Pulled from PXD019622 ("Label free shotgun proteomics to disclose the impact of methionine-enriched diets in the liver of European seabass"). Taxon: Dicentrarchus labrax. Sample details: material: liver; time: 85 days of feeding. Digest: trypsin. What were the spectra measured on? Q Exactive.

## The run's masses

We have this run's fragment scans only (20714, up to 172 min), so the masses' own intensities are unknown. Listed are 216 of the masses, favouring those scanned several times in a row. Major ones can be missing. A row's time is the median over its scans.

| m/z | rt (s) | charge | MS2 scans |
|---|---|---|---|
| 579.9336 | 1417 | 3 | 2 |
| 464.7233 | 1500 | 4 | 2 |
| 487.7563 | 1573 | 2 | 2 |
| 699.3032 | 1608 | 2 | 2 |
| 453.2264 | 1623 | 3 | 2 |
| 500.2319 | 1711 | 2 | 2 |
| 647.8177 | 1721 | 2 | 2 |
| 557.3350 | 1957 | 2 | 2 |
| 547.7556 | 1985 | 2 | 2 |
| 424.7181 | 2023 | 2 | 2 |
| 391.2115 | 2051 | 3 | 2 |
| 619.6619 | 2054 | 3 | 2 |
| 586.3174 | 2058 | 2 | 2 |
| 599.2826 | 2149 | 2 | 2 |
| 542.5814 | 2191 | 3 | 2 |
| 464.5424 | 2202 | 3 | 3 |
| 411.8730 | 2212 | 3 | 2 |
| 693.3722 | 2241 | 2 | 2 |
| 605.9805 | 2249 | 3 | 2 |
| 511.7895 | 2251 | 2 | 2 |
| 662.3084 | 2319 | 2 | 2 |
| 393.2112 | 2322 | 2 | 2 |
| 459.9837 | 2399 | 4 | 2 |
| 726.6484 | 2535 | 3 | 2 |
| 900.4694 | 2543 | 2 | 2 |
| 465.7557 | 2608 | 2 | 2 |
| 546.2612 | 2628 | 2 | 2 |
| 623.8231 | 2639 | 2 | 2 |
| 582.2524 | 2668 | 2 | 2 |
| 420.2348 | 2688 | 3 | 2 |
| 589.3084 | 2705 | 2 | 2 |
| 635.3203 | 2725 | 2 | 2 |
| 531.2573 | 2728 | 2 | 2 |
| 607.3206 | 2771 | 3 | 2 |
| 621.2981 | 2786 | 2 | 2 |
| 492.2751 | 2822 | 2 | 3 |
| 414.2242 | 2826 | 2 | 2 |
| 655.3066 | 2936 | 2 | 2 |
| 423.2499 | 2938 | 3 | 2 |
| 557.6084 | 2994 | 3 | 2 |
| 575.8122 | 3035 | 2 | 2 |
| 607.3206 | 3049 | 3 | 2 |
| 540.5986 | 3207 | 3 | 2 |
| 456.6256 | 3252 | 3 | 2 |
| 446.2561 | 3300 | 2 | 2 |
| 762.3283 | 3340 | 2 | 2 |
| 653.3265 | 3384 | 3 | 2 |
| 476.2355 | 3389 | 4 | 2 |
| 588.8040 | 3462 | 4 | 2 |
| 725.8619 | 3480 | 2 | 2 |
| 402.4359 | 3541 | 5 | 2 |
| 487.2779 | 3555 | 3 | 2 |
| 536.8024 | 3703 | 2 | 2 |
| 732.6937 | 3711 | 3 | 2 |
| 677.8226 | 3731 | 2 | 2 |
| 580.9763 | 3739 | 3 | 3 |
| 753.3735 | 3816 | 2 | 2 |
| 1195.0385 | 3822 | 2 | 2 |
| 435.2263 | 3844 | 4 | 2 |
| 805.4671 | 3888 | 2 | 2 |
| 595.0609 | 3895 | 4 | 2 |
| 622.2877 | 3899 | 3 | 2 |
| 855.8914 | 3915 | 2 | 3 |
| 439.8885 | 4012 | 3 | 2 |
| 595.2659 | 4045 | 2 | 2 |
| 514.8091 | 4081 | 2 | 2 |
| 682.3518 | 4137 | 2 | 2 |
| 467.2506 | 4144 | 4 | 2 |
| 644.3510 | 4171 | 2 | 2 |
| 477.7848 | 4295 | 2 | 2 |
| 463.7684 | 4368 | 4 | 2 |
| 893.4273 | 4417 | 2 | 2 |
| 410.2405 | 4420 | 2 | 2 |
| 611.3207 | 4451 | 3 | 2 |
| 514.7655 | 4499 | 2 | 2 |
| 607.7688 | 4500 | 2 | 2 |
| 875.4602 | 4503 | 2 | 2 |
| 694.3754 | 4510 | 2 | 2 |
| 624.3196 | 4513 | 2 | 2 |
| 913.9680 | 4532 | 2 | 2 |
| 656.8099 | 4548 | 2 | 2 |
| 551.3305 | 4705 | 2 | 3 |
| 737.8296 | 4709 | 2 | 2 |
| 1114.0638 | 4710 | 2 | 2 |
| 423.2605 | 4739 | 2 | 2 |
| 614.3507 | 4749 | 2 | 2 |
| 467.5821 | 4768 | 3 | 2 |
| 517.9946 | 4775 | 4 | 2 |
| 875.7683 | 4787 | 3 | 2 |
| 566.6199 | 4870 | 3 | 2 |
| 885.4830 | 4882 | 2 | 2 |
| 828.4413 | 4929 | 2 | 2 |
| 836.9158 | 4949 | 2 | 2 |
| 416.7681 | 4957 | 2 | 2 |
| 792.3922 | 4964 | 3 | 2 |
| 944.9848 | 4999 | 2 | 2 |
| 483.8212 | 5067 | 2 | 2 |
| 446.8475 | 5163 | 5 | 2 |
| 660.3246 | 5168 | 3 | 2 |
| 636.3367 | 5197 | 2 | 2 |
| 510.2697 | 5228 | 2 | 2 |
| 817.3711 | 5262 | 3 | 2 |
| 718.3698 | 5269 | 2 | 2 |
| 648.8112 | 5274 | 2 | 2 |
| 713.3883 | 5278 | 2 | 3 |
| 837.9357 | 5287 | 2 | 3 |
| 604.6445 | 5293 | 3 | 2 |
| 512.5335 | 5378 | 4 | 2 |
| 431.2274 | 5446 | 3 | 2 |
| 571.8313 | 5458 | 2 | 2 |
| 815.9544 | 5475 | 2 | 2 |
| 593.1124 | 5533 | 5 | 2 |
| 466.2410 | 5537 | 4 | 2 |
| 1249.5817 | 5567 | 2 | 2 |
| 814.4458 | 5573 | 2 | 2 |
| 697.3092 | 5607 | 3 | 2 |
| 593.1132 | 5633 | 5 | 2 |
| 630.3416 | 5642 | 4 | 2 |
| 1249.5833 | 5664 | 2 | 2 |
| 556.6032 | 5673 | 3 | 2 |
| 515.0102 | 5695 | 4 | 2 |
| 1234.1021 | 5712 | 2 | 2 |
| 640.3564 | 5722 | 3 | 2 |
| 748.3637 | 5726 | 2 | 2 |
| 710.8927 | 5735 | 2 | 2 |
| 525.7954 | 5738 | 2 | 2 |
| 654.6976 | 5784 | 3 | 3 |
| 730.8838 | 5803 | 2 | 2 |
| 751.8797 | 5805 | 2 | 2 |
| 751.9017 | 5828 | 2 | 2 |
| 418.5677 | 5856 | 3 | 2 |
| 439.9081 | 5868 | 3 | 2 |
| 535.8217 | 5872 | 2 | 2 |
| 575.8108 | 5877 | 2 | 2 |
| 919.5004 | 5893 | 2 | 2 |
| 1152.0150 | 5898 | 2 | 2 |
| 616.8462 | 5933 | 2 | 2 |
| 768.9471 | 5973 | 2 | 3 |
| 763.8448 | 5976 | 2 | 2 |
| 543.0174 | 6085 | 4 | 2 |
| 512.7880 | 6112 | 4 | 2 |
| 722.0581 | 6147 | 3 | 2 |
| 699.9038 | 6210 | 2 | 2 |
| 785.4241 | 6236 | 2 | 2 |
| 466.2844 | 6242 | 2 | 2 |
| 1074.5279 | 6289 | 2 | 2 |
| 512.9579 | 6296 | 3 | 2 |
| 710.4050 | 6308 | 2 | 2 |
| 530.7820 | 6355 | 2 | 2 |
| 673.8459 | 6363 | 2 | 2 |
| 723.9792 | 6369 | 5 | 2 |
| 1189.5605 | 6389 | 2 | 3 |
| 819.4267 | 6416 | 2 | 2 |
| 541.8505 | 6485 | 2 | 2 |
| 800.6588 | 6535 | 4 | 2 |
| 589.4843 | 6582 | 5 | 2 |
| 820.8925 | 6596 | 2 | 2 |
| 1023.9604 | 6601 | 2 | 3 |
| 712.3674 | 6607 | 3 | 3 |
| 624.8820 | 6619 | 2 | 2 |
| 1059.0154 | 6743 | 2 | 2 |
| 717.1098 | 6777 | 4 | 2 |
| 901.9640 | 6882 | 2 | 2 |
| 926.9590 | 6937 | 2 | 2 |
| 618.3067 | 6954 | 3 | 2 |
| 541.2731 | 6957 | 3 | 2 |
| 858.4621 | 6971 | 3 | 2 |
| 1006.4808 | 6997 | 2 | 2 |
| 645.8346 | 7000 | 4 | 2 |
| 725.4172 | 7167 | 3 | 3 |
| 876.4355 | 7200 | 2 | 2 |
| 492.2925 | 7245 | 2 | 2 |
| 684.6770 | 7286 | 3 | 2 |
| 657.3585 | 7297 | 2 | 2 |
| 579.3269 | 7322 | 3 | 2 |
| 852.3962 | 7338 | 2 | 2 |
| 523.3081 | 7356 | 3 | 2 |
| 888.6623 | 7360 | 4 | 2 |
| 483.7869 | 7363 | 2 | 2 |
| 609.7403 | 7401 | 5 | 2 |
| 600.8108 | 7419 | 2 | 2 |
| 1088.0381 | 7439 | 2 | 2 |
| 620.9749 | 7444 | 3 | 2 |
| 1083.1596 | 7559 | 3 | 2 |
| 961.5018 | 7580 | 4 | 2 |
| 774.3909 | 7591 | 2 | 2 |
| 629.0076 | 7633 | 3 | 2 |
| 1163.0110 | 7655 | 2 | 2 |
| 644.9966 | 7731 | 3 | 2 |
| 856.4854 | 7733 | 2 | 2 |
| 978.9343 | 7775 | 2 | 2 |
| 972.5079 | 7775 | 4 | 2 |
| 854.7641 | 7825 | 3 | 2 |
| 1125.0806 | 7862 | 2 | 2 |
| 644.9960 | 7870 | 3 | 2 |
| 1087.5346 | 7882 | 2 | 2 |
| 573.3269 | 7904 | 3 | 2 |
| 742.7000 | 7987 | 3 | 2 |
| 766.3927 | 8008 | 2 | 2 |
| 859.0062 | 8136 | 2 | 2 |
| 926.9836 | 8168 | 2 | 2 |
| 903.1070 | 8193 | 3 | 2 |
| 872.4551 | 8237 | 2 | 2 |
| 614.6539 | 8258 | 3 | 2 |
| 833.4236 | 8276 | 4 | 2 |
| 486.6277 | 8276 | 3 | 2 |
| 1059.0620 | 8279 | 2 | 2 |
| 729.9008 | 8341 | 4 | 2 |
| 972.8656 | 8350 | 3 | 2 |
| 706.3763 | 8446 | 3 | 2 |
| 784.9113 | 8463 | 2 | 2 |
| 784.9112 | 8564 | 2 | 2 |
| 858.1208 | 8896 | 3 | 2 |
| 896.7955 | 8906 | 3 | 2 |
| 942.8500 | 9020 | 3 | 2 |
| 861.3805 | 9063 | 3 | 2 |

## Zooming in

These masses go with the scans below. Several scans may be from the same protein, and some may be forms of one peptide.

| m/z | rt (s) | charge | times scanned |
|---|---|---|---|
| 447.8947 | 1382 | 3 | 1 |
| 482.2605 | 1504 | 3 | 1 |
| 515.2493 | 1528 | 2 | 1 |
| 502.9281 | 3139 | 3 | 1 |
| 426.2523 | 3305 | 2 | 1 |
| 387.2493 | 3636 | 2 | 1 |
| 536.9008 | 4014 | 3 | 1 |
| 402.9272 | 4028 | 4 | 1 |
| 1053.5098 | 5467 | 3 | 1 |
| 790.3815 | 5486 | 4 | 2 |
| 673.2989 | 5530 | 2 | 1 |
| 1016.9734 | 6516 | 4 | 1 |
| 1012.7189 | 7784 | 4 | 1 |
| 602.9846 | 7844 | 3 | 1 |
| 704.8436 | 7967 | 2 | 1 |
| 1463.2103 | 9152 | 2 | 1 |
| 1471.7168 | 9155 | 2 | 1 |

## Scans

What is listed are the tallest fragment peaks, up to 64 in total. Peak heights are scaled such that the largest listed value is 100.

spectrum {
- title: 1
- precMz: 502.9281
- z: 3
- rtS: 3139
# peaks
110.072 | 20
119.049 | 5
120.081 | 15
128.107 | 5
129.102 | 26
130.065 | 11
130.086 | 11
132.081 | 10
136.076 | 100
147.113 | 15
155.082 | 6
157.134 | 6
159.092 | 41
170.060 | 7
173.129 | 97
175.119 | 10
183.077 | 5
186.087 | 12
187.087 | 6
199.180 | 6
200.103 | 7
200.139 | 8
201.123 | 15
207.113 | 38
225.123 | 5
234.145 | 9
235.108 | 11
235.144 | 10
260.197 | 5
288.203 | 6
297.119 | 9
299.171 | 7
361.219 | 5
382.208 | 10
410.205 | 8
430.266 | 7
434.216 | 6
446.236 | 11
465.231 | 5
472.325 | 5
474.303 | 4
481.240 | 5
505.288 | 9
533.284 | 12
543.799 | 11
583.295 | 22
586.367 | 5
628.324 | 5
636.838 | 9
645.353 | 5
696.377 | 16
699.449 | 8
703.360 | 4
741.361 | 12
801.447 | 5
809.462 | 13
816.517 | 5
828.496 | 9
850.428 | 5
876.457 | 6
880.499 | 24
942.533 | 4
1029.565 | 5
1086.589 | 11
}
Peaks accounted for: 136.076 is imm. Y, 159.092 is imm. W, 207.113 is a2+, 129.102 is y1-H2O+, 147.113 is y1+, 1086.589 is y10+, 130.086 is y1-NH3+, 543.799 is y10++, 235.108 is b2+, 636.838 is y11++, 828.496 is y7+, 234.145 is y2+, 699.449 is y6+, 430.266 is y4+, 1029.565 is y9+, 586.367 is y5+, 942.533 is y8+
Best match: YAWGSNELRPVSK 99%
Source protein: alpha-1,2-Mannosidase (man1a1, A0A8P4KGP2)
Another precursor seems to contribute: SLQANIALIHNNAK [z=3] - 201.123 is b2+, 446.236 is y4+, 583.295 is y5+, 696.377 is y6+, 809.462 is y7+, 880.499 is y8+

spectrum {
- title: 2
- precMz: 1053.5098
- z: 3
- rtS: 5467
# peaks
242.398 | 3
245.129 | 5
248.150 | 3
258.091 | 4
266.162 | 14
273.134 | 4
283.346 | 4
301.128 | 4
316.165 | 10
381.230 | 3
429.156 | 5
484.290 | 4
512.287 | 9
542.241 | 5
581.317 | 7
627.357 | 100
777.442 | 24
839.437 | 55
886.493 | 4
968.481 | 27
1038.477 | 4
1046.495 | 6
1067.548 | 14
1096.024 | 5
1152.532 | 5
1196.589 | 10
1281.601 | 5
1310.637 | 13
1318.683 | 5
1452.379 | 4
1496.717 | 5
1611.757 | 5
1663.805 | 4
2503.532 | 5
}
Peaks accounted for: 627.357 is y5+, 839.437 is y7+, 968.481 is y8+, 777.442 is b7+, 1067.548 is y9+, 266.162 is b2+, 1310.637 is y11+, 316.165 is int(PFA), 1196.589 is y10+, 512.287 is int(PFAPV), 581.317 is b5+, 1046.495 is b18++, 1496.717 is y12+, 429.156 is int(PC[Carbamidomethyl]GN), 245.129 is int(PF), 1096.024 is b19++, 542.241 is int(PC[Carbamidomethyl]GNL), 1318.683 is b12+, 273.134 is int(NW-CO), 301.128 is int(NW), 258.091 is int(PC[Carbamidomethyl]), 248.150 is b2-H2O+
Best match: HKPFAPVPC[Carbamidomethyl]GNLTENWNEVEPDPNQLR 90%
Source protein: Homogentisate 1,2-dioxygenase (HGD, E6ZIJ5)

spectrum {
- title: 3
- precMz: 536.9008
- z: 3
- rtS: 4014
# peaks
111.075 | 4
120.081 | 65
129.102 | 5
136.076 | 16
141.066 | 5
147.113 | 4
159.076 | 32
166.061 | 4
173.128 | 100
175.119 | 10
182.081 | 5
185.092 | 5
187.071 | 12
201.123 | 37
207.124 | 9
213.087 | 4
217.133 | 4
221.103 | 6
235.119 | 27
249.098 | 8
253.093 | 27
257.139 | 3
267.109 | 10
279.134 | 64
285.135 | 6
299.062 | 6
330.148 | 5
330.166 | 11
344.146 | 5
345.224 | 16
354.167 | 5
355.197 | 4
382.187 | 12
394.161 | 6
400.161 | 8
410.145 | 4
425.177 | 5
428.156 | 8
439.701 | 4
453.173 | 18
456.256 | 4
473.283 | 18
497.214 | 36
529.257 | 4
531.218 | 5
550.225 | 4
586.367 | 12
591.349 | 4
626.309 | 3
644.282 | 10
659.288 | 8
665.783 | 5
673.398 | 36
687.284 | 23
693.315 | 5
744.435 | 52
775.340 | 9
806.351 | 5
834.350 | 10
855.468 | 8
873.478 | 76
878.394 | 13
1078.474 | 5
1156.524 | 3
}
Peaks accounted for: 120.081 is imm. F, 279.134 is y2+, 497.214 is int(PFHD), 159.076 is a2+, 687.284 is b6+, 453.173 is b4+, 136.076 is imm. Y, 187.071 is b2+, 382.187 is int(PHF), 834.350 is b7+, 775.340 is y6+, 659.288 is a6+, 400.161 is int(FHD), 394.161 is y3+, 182.081 is y1+, 425.177 is a4+, 344.146 is b6++, 1078.474 is b9+, 531.218 is y4+, 665.783 is b11++, 550.225 is b5+, 529.257 is int(HFPF), 1156.524 is y9+, 626.309 is int(PHFPF)
Best match: DAEHPHFPFHDPY 99%
Source protein: alcohol dehydrogenase (NADP(+)) (akr1a1a, A0A8P4KB92)

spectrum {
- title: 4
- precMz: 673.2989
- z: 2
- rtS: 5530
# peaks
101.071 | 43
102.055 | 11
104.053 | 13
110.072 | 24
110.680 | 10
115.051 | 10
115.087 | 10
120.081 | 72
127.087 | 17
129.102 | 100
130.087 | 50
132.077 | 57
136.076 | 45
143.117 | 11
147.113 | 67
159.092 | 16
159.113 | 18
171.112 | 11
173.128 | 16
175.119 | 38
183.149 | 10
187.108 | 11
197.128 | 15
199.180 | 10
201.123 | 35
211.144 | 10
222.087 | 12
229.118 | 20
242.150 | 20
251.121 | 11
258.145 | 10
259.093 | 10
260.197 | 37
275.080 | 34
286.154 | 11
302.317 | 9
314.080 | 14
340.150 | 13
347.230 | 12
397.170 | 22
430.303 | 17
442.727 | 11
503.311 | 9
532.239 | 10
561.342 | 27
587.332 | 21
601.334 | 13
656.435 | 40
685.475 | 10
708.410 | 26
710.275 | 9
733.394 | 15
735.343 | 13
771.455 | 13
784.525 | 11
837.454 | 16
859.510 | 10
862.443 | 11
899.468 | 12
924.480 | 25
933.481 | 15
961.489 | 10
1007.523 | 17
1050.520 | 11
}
Peaks accounted for: 129.102 is y1-H2O+, 120.081 is imm. F, 147.113 is y1+, 130.087 is y1-NH3+, 260.197 is y2+, 275.080 is b2+, 561.342 is y5+, 708.410 is y6+, 924.480 is y8+, 430.303 is y4+, 1007.523 is y9-CH4SO+, 837.454 is y7+, 104.053 is imm. M, 102.055 is imm. E
Best match: NC[Carbamidomethyl]M[Oxidation]SEFMGLIK 99%
Source protein: Homogentisate 1,2-dioxygenase (HGD, E6ZIJ5)

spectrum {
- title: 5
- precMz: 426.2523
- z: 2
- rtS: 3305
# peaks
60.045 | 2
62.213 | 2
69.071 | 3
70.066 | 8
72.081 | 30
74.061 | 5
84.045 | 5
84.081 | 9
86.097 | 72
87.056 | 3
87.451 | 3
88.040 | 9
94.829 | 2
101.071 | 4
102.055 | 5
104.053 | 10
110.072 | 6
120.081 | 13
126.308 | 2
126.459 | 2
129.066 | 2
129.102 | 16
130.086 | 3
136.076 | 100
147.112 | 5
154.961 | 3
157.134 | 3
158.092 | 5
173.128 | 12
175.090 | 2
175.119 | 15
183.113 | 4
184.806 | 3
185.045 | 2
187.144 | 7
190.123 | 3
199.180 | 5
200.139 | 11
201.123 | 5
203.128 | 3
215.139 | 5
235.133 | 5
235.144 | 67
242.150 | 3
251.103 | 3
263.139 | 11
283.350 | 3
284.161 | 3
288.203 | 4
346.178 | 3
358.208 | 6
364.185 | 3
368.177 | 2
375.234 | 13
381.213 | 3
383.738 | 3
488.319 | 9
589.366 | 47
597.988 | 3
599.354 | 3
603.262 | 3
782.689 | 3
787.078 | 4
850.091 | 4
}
Peaks accounted for: 136.076 is imm. Y, 86.097 is imm. L/I, 235.144 is a2+, 589.366 is y5+, 72.081 is imm. V, 175.119 is y1+, 375.234 is y3+, 173.128 is int(VT-CO), 263.139 is b2+, 488.319 is y4+, 187.144 is int(TI-CO), 358.208 is y3-NH3+, 158.092 is y1-NH3+, 74.061 is imm. T, 215.139 is int(TI), 201.123 is int(VT), 183.113 is int(VT-H2O), 288.203 is y2+, 346.178 is b3-H2O+, 364.185 is b3+, 60.045 is imm. S
Best match: YVTISIR 80%
Source protein: Syntaxin-4 (STX4, E6ZI37), if the peptide is right

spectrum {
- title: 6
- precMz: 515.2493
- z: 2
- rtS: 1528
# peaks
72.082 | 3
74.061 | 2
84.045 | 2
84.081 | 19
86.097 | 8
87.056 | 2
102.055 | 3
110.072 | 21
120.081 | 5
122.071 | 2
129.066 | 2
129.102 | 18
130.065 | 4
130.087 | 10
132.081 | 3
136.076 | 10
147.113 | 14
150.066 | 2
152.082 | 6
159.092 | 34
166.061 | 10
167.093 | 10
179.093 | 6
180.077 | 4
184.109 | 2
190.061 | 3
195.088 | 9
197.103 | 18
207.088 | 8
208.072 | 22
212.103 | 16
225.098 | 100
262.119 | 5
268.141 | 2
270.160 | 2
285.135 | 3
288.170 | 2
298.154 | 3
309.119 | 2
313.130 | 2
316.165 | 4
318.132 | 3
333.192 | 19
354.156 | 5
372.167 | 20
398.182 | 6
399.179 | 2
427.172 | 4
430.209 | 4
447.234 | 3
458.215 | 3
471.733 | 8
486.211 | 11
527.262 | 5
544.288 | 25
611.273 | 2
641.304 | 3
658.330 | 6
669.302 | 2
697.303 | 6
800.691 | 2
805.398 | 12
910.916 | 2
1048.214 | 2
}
Peaks accounted for: 225.098 is b2+, 159.092 is imm. W, 544.288 is y4+, 110.072 is imm. H, 372.167 is b3+, 333.192 is y2+, 84.081 is imm. K-NH3, 129.102 is y1-H2O+, 197.103 is a2+, 212.103 is int(NP), 147.113 is y1+, 805.398 is y6+, 486.211 is b4+, 130.087 is y1-NH3+, 207.088 is b2-H2O+, 471.733 is y7++, 398.182 is int(PNW), 658.330 is y5+, 697.303 is b6+, 354.156 is b3-H2O+, 527.262 is y4-NH3+, 262.119 is int(FN), 120.081 is imm. F, 316.165 is y2-NH3+, 430.209 is y3-NH3+, 447.234 is y3+, 641.304 is y5-NH3+, 458.215 is a4+, 285.135 is int(HF), 184.109 is int(NP-CO), 87.056 is imm. N, 399.179 is int(HFN)
Best match: SHFNPNWK 99%
Source protein: Homogentisate 1,2-dioxygenase (HGD, E6ZIJ5)

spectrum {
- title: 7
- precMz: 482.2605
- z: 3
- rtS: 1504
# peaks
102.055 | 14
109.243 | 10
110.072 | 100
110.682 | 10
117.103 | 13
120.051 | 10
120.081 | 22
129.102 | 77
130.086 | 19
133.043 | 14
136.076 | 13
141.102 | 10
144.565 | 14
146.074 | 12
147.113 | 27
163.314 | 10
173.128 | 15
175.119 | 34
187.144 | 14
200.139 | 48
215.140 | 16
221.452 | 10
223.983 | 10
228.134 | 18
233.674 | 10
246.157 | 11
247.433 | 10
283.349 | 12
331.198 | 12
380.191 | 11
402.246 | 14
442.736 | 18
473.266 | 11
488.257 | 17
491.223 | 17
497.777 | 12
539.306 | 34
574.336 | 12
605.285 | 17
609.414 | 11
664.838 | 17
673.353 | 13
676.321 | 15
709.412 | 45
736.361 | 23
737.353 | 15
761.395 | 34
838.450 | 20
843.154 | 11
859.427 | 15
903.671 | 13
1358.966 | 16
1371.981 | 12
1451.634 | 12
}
Peaks accounted for: 110.072 is imm. H, 200.139 is a2+, 709.412 is y6+, 539.306 is y4+, 175.119 is y1+, 736.361 is b6+, 838.450 is y7+, 228.134 is b2+, 488.257 is y8++, 664.838 is y11-NH3++, 102.055 is imm. E, 402.246 is y3+, 673.353 is y11++, 380.191 is int(EIH)
Best match: VQEIHEGLHNLR 99%
Source protein: Syntaxin-4 (STX4, E6ZI37)

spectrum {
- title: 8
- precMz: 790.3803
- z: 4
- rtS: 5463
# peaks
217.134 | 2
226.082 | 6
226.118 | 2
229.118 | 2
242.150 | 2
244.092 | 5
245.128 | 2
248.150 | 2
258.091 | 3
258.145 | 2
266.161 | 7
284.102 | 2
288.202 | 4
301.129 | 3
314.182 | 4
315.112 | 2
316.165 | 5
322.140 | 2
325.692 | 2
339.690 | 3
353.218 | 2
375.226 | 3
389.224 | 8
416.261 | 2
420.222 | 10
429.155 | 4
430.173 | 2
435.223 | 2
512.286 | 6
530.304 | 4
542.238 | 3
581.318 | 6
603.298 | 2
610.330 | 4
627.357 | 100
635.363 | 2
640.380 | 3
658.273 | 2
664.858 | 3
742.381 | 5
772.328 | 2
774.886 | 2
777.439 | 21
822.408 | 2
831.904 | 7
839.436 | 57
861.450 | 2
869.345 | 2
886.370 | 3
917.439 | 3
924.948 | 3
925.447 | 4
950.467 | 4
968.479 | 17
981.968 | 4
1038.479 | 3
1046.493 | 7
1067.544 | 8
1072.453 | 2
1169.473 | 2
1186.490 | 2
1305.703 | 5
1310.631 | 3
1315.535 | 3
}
Same neutral mass as scan 2, at another charge and at about the same time. Shared peaks include scan 2's b5+, b7+, b18++, y5+, y7+, y8+, y9+ and y11+.
Peaks accounted for: 627.357 is y5+, 839.436 is y7+, 777.439 is b7+, 968.479 is y8+, 420.222 is y7++, 1067.544 is y9+, 389.224 is b7++, 1046.493 is b18++, 266.161 is b2+, 831.904 is b15++, 226.082 is int(EN-H2O), 512.286 is int(PFAPV), 581.318 is b5+, 742.381 is y6+, 244.092 is int(EN), 316.165 is int(PFA), 288.202 is y2+, 314.182 is y5++, 610.330 is y5-NH3+, 950.467 is y8-H2O+, 981.968 is b17++, 530.304 is y4+, 925.447 is b16++ isotope, 429.155 is int(PC[Carbamidomethyl]GN), 258.091 is int(PC[Carbamidomethyl]), 542.238 is int(PC[Carbamidomethyl]GNL), 301.129 is int(NW), 339.690 is b6++, 924.948 is b16++, 1310.631 is y11+, 229.118 is int(EV), 248.150 is b2-H2O+, 430.173 is int(ENW), 217.134 is int(PF-CO), 315.112 is int(PC[Carbamidomethyl]G), 774.886 is b14++, 242.150 is int(QL), 416.261 is y3+, 245.128 is int(PF), 822.408 is y7-NH3+, 603.298 is b11++
Best match: HKPFAPVPC[Carbamidomethyl]GNLTENWNEVEPDPNQLR 99%
Source protein: Homogentisate 1,2-dioxygenase (HGD, E6ZIJ5)

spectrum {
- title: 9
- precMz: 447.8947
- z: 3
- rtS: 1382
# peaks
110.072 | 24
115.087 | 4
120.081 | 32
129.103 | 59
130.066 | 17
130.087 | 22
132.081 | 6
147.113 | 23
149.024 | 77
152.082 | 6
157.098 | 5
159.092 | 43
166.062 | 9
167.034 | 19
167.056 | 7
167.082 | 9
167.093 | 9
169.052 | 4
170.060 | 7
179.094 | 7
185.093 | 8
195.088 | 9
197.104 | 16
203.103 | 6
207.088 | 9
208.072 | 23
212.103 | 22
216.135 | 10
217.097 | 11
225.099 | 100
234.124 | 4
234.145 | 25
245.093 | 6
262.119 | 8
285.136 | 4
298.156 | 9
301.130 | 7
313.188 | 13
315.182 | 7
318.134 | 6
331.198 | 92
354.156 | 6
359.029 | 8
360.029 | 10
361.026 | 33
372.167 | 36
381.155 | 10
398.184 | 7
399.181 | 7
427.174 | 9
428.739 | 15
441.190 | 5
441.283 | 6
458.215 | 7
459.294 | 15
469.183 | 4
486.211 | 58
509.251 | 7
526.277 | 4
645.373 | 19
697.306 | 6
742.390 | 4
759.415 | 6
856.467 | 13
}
Relative to scan 6, the neutral mass is about 312.18 Da heavier. Shared peaks include scan 6's b2+, b3+, b4+, b6+ and y1+. Shifted by that mass: scan 6's y2+ to 645.373 (y5+ here), y3+ to 759.415 (y6+ here), y4+ to 856.467 (y7+ here).
Peaks accounted for: 225.099 is b2+, 331.198 is y3+, 129.103 is y1-H2O+, 486.211 is b4+, 159.092 is imm. W, 372.167 is b3+, 120.081 is imm. F, 234.145 is y2+, 110.072 is imm. H, 147.113 is y1+, 130.087 is y1-NH3+, 212.103 is int(NP), 645.373 is y5+, 197.104 is a2+, 428.739 is y7++, 459.294 is y4+, 313.188 is y3-H2O+, 856.467 is y7+, 216.135 is y2-H2O+, 207.088 is b2-H2O+, 167.082 is int(PS-H2O), 185.093 is int(PS), 262.119 is int(FN), 398.184 is int(PNW), 399.181 is int(HFN), 315.182 is int(WK), 301.130 is int(NW), 458.215 is a4+, 441.283 is y4-H2O+, 697.306 is b6+, 354.156 is b3-H2O+, 759.415 is y6+, 157.098 is y3-H2O++, 285.136 is int(HF), 234.124 is int(FN-CO), 526.277 is int(PNWK), 742.390 is y6-NH3+, 469.183 is b4-NH3+
Best match: SHFNPNWKPSK 99%
Source protein: Homogentisate 1,2-dioxygenase (HGD, E6ZIJ5)

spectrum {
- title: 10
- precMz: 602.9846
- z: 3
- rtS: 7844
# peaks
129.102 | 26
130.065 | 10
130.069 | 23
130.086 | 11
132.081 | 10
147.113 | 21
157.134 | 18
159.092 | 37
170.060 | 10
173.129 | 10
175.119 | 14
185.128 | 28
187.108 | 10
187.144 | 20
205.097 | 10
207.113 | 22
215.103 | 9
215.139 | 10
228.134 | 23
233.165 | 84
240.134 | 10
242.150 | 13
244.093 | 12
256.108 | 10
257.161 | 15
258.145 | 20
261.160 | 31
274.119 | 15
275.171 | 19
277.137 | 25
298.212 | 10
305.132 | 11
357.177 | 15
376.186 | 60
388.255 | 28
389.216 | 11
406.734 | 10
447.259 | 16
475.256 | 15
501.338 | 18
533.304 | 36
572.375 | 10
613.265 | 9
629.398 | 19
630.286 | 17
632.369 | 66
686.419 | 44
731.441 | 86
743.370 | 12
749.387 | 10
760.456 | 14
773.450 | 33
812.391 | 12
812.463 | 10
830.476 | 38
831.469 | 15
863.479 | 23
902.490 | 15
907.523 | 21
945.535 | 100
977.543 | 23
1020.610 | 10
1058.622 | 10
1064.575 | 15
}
Peaks accounted for: 686.419 is y7+, 830.476 is y9+, 159.092 is imm. W, 773.450 is y8+, 388.255 is y3+, 129.102 is y1-H2O+, 977.543 is y10+, 147.113 is y1+, 258.145 is y2-NH3+, 275.171 is y2+, 629.398 is y6+, 501.338 is y4+, 630.286 is b5+, 1064.575 is y11+, 274.119 is b2+, 257.161 is y2-H2O+, 357.177 is int(IEN), 242.150 is int(GAL), 812.391 is b7-H2O+, 743.370 is b6+, 130.086 is y1-NH3+, 298.212 is int(ALL), 256.108 is b2-H2O+, 812.463 is y9-H2O+, 406.734 is y9-H2O++, 572.375 is y5+, 613.265 is b5-NH3+
Best match: WSIENISFGSGGALLQK 99%
Source protein: Nicotinamide phosphoribosyltransferase (nampt1, A0A8C4IQ39)
Another precursor seems to contribute: FLDVVVSALSR [z=2] - 175.119 is y1+, 261.160 is b2+, 376.186 is b3+, 475.256 is b4+, 533.304 is y5+, 632.369 is y6+, 731.441 is y7+, 945.535 is y9+, 1058.622 is y10+

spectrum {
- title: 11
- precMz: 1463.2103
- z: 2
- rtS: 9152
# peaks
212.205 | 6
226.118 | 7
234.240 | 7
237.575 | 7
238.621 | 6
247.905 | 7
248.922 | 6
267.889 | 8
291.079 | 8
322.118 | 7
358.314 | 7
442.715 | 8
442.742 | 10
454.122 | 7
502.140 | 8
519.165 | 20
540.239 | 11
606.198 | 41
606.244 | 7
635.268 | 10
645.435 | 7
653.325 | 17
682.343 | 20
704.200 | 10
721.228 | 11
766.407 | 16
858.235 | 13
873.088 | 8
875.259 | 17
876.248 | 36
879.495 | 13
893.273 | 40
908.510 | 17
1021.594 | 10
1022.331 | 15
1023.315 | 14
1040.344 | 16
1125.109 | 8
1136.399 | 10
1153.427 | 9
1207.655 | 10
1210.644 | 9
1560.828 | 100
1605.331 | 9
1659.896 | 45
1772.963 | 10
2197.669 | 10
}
Peaks accounted for: 1560.828 is y14+, 1659.896 is y15+, 606.198 is b5+, 893.273 is b8+, 876.248 is b8-NH3+, 519.165 is b4+, 682.343 is y6+, 908.510 is y8+, 653.325 is int(PQQGEI), 875.259 is b8-H2O+, 1040.344 is b9+, 1022.331 is b9-H2O+, 1023.315 is b9-NH3+, 721.228 is b6+, 540.239 is int(PQQGE), 1207.655 is y11+, 1136.399 is b10-NH3+, 1021.594 is y9+, 704.200 is b6-NH3+, 1153.427 is b10+, 291.079 is b2+, 502.140 is b4-NH3+, 226.118 is int(PQ)
Best match: C[Pyro-carbamidomethyl]FNNSDGDFLIVPQQGEILITTEFGK 40%
Source protein: Homogentisate 1,2-dioxygenase (HGD, E6ZIJ5), if the peptide is right

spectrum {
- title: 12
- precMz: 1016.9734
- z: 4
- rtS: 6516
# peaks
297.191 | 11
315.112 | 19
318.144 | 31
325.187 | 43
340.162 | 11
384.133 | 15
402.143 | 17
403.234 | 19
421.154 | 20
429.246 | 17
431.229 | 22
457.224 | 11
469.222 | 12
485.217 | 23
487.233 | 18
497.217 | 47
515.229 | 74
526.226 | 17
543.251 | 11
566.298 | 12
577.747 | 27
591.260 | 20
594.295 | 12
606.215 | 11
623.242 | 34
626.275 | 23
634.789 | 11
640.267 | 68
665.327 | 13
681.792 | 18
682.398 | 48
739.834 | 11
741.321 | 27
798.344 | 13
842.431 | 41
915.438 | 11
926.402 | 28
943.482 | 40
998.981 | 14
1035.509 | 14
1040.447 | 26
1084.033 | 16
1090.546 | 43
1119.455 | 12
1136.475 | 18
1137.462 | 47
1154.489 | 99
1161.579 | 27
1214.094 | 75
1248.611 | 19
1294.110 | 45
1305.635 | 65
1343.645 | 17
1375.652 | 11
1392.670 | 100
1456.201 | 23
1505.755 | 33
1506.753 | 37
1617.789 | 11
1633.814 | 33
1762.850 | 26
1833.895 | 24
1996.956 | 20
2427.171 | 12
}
Peaks accounted for: 1392.670 is y13+, 1154.489 is b11+, 1214.094 is y22++, 515.229 is b5+, 640.267 is int(PEGQNN), 1305.635 is y12+, 682.398 is y6+, 1137.462 is b11-NH3+, 497.217 is b5-H2O+, 1294.110 is y23++, 325.187 is int(PQV), 1090.546 is y9+, 842.431 is y7+, 943.482 is y8+, 1506.753 is y14+ isotope, 1505.755 is y14+, 1633.814 is y15+, 318.144 is int(PYG), 926.402 is b9+, 741.321 is b7+, 1161.579 is y10+, 1762.850 is y16+, 1040.447 is b10+, 1833.895 is y17+, 1456.201 is y26++, 485.217 is int(PQVC[Carbamidomethyl]), 431.229 is int(PYGL), 421.154 is int(C[Carbamidomethyl]PY), 1996.956 is y18+, 315.112 is b3+, 1248.611 is y11+, 487.233 is a5+, 1136.475 is b11-H2O+, 526.226 is int(PEGQN), 402.143 is b4+, 1343.645 is y24++, 429.246 is y4+, 1084.033 is y20++, 384.133 is b4-H2O+, 998.981 is y18++, 798.344 is b8+, 665.327 is int(PYGLYA), 594.295 is int(PYGLY), 2427.171 is y22+, 340.162 is int(NPQ), 1375.652 is y13-NH3+
Best match: C[Carbamidomethyl]PGSLPEGQNNPQVC[Carbamidomethyl]PYGLYAEQLSGSAFTC[Carbamidomethyl]PRPANK 95%
Source protein: Homogentisate 1,2-dioxygenase (HGD, E6ZIJ5)

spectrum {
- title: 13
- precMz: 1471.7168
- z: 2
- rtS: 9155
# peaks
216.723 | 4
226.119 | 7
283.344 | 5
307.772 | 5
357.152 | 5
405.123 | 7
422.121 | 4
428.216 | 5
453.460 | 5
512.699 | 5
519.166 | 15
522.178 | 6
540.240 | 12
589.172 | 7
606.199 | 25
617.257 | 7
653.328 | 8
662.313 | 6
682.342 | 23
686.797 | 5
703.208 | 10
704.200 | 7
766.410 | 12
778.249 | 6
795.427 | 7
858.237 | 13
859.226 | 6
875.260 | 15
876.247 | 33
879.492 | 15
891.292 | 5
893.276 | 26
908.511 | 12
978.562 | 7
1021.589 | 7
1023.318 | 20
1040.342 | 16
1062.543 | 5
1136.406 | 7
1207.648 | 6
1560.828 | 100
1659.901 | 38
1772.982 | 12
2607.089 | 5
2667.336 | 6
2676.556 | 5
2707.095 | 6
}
Peaks accounted for: 1560.828 is y14+, 1659.901 is y15+, 893.276 is b8-NH3+, 606.199 is b5-NH3+, 682.342 is y6+, 1040.342 is b9-NH3+, 519.166 is b4-NH3+, 540.240 is int(PQQGE), 908.511 is y8+, 1772.982 is y16+, 653.328 is int(PQQGEI), 226.119 is int(PQ), 795.427 is y7+, 1021.589 is y9+, 405.123 is b3-NH3+, 1207.648 is y11+, 778.249 is b7-NH3+, 428.216 is int(QGEI)
Best match: C[Carbamidomethyl]FNNSDGDFLIVPQQGEILITTEFGK 90%
Source protein: Homogentisate 1,2-dioxygenase (HGD, E6ZIJ5)

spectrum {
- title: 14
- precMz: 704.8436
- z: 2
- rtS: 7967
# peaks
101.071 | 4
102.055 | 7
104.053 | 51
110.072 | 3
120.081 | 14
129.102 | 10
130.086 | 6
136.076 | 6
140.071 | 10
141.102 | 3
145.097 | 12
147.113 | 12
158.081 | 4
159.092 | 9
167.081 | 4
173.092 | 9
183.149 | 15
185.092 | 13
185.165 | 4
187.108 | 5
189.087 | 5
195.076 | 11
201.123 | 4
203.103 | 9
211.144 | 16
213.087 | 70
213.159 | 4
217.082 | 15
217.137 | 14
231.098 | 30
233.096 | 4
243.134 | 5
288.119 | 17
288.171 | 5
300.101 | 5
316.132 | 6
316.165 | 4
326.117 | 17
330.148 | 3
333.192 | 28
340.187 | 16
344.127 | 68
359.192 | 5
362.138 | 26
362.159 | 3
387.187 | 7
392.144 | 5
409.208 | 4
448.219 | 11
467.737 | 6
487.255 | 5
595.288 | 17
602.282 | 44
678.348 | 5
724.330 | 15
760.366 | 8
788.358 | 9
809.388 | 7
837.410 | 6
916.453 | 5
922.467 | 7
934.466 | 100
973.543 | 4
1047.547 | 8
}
Peaks accounted for: 934.466 is y7+, 213.087 is b2-H2O+, 344.127 is b3-H2O+, 104.053 is imm. M, 602.282 is int(PLEFD), 231.098 is b2+, 333.192 is y2+, 362.138 is b3+, 595.288 is y4+, 211.144 is int(IP), 340.187 is int(PLE), 183.149 is int(IP-CO), 724.330 is y5+, 120.081 is imm. F, 147.113 is y1+, 448.219 is y3+, 129.102 is y1-H2O+, 203.103 is a2+, 788.358 is int(PLEFDW), 159.092 is imm. W, 1047.547 is y8+, 102.055 is a1+, 467.737 is y7++, 837.410 is y6+, 130.086 is y1-NH3+, 487.255 is int(PLEF), 916.453 is y7-H2O+, 243.134 is int(LE), 392.144 is int(EFD), 316.165 is y2-NH3+, 233.096 is int(TM)
Best match: ETMIPLEFDWK 99%
Source protein: unspecific monooxygenase (LOC127373922, A0A8C4EJG5)

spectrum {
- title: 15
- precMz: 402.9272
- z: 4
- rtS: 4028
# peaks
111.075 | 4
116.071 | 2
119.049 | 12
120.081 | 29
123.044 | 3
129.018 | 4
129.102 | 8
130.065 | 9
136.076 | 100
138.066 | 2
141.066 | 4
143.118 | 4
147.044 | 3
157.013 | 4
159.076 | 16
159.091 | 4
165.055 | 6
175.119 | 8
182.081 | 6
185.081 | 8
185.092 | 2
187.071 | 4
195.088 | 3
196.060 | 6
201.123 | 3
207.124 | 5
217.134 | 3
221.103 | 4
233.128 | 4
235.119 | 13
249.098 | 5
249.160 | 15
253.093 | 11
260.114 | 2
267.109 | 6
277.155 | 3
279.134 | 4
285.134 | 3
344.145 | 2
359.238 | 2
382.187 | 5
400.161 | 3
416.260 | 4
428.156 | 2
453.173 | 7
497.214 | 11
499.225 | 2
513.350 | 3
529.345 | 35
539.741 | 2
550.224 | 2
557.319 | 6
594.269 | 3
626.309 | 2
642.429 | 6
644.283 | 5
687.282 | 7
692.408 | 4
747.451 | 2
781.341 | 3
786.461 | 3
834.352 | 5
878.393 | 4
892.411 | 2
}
Same neutral mass as scan 3, in a different charge state and at about the same time. Recurring here: that scan's b2+, b4+, b5+, b6+, b6++, b7+, y1+ and y2+.
Peaks accounted for: 136.076 is imm. Y, 120.081 is imm. F, 159.076 is a2+, 497.214 is int(PFHD), 687.282 is b6+, 453.173 is b4+, 182.081 is y1+, 834.352 is b7+, 382.187 is int(PHF), 187.071 is b2+, 279.134 is y2+, 594.269 is int(PFHDP), 400.161 is int(FHD), 539.741 is b9++, 550.224 is b5+, 344.145 is b6++, 626.309 is int(PHFPF)
Best match: DAEHPHFPFHDPY 99%
Source protein: alcohol dehydrogenase (NADP(+)) (akr1a1a, A0A8P4KB92)

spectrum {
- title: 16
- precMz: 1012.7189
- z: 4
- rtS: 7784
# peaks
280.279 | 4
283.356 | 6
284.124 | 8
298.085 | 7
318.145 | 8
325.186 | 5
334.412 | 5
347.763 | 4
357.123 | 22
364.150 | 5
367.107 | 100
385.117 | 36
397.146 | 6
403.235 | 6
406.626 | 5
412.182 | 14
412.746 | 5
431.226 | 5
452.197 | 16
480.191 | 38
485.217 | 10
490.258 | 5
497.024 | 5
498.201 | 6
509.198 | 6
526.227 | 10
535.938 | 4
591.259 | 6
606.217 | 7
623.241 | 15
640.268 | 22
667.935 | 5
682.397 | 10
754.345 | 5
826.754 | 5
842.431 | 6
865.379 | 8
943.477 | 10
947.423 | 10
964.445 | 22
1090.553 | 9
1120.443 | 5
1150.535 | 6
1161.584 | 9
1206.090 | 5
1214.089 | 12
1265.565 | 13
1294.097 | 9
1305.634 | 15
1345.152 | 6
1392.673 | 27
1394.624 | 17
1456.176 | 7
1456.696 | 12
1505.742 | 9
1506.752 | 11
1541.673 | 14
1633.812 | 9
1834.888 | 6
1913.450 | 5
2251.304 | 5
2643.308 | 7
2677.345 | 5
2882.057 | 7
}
Peaks accounted for: 367.107 is b4-H2O+, 480.191 is b5-H2O+, 385.117 is b4+, 1392.673 is y13+, 640.268 is int(PEGQNN), 357.123 is a4+, 1305.634 is y12+, 412.182 is int(PEGQ), 1214.089 is y22++, 1506.752 is y14+ isotope, 485.217 is int(PQVC[Carbamidomethyl]), 943.477 is y8+, 682.397 is y6+, 526.227 is int(PEGQN), 1090.553 is y9+, 1633.812 is y15+, 1161.584 is y10+, 1505.742 is y14+, 1294.097 is y23++, 284.124 is int(PEG), 318.145 is int(PYG), 1456.176 is y26++, 298.085 is b3+, 498.201 is b5+, 842.431 is y7+, 431.226 is int(PYGL), 1120.443 is b11-NH3+, 325.186 is int(PQV), 364.150 is int(YAE)
Best match: C[Pyro-carbamidomethyl]PGSLPEGQNNPQVC[Carbamidomethyl]PYGLYAEQLSGSAFTC[Carbamidomethyl]PRPANK 40%
Source protein: Homogentisate 1,2-dioxygenase (HGD, E6ZIJ5), if the peptide is right

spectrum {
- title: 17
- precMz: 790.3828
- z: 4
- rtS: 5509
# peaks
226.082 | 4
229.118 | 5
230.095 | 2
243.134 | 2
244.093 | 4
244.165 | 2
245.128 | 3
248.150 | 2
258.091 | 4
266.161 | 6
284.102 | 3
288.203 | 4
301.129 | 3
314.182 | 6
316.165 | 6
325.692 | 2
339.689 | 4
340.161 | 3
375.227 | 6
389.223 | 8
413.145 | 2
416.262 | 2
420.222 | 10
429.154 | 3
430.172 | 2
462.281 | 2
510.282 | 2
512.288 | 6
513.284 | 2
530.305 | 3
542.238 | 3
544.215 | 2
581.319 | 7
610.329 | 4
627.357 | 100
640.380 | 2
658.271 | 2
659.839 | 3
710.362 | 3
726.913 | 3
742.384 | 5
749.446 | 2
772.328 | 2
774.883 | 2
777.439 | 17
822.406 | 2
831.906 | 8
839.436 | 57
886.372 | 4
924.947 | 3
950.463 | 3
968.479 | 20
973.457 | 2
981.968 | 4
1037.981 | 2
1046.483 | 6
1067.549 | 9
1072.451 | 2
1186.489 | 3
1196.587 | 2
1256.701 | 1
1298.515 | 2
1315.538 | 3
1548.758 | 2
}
The same neutral mass as scan 2, at another charge. Shared peaks include scan 2's b5+, b7+, b18++, y5+, y7+, y8+, y9+ and y10+.
Peaks accounted for: 627.357 is y5+, 839.436 is y7+, 968.479 is y8+, 777.439 is b7+, 420.222 is y7++, 1067.549 is y9+, 831.906 is b15++, 389.223 is b7++, 581.319 is b5+, 314.182 is y5++, 1046.483 is b18++, 266.161 is b2+, 512.288 is int(PFAPV), 316.165 is int(PFA), 742.384 is y6+, 229.118 is int(EV), 981.968 is b17++, 244.093 is int(EN), 226.082 is int(EN-H2O), 610.329 is y5-NH3+, 258.091 is int(PC[Carbamidomethyl]), 288.203 is y2+, 339.689 is b6++, 950.463 is y8-H2O+, 924.947 is b16++, 530.305 is y4+, 301.129 is int(NW), 429.154 is int(PC[Carbamidomethyl]GN), 710.362 is b13++, 340.161 is int(PNQ), 542.238 is int(PC[Carbamidomethyl]GNL), 245.128 is int(PF), 659.839 is b12++, 248.150 is b2-H2O+, 822.406 is y7-NH3+, 774.883 is b14++, 1548.758 is b14+, 1037.981 is b18-NH3++, 749.446 is a7+, 430.172 is int(ENW), 510.282 is b4+, 1196.587 is y10+, 973.457 is b17-NH3++, 416.262 is y3+, 544.215 is int(ENWN), 230.095 is int(PC[Carbamidomethyl]-CO)
Best match: HKPFAPVPC[Carbamidomethyl]GNLTENWNEVEPDPNQLR 99%
Source protein: Homogentisate 1,2-dioxygenase (HGD, E6ZIJ5)

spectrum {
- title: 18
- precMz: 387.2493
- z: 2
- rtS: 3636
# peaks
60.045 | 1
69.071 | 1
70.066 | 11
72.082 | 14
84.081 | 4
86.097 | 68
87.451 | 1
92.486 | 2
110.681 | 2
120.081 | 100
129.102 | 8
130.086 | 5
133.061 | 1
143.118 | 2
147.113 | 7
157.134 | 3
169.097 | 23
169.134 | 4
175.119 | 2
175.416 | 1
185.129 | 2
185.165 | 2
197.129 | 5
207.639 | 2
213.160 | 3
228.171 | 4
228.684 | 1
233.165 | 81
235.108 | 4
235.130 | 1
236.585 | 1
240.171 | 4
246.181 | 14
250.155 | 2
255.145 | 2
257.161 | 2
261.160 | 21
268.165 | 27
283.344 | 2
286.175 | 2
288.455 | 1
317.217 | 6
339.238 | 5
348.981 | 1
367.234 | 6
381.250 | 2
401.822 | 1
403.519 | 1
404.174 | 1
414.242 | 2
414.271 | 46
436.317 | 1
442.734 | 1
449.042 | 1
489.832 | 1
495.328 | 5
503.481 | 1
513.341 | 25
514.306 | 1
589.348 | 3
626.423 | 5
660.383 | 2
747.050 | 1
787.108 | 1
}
Peaks accounted for: 120.081 is imm. F, 233.165 is a2+, 86.097 is imm. L/I, 414.271 is y4+, 268.165 is int(VPA), 513.341 is y5+, 169.097 is int(PA), 261.160 is b2+, 246.181 is y2+, 72.082 is imm. V, 70.066 is imm. P, 129.102 is y1-H2O+, 147.113 is y1+, 367.234 is int(VPAV), 317.217 is y3+, 197.129 is int(VP), 626.423 is y6+, 130.086 is y1-NH3+, 228.171 is y2-H2O+, 169.134 is int(VP-CO), 84.081 is imm. K-NH3, 213.160 is int(IV), 185.165 is int(IV-CO), 207.639 is y4++, 381.250 is int(IVPA)
Best match: FIVPAVK 99%
Source protein: alcohol dehydrogenase (NADP(+)) (akr1a1a, A0A8P4KB92)

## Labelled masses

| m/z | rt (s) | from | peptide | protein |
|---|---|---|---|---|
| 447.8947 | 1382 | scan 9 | SHFNPNWKPSK | HGD |
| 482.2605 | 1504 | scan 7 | VQEIHEGLHNLR | STX4 |
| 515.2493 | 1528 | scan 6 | SHFNPNWK | HGD |
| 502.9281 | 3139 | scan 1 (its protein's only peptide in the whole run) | YAWGSNELRPVSK | man1a1 (rests on one peptide) |
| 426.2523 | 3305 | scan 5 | YVTISIR (uncertain) | STX4, if the peptide is right |
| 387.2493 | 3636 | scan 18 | FIVPAVK | akr1a1a |
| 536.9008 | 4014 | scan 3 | DAEHPHFPFHDPY | akr1a1a |
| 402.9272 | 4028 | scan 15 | DAEHPHFPFHDPY | akr1a1a |
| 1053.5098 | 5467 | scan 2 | HKPFAPVPC[Carbamidomethyl]GNLTENWNEVEPDPNQLR | HGD |
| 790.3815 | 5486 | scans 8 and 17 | HKPFAPVPC[Carbamidomethyl]GNLTENWNEVEPDPNQLR | HGD |
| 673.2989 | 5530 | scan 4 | NC[Carbamidomethyl]M[Oxidation]SEFMGLIK | HGD |
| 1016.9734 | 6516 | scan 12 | C[Carbamidomethyl]PGSLPEGQNNPQVC[Carbamidomethyl]PYGLYAEQLSGSAFTC[Carbamidomethyl]PRPANK | HGD |
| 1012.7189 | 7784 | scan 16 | C[Pyro-carbamidomethyl]PGSLPEGQNNPQVC[Carbamidomethyl]PYGLYAEQLSGSAFTC[Carbamidomethyl]PRPANK (only a guess) | HGD, if the peptide is right |
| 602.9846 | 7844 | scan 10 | WSIENISFGSGGALLQK | nampt1 |
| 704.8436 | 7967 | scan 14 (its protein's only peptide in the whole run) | ETMIPLEFDWK | unspecific monooxygenase (A0A8C4EJG5) (rests on one peptide) |
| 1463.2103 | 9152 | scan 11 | C[Pyro-carbamidomethyl]FNNSDGDFLIVPQQGEILITTEFGK (only a guess) | HGD, if the peptide is right |
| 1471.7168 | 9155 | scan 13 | C[Carbamidomethyl]FNNSDGDFLIVPQQGEILITTEFGK | HGD |

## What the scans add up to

- Scans 2, 4, 6, 8, 9, 12, 13 and 17: 6 peptides of Homogentisate 1,2-dioxygenase (HGD, E6ZIJ5). These scans cover residues 21-57, 70-96, 146-171, 337-347 and 432-442 of its 443 residues. Scans 11 and 16 may belong here too.
- Scans 3, 15 and 18: 2 peptides of alcohol dehydrogenase (NADP(+)) (akr1a1a, A0A8P4KB92). These scans cover residues 301-307 and 316-328 of its 328 residues.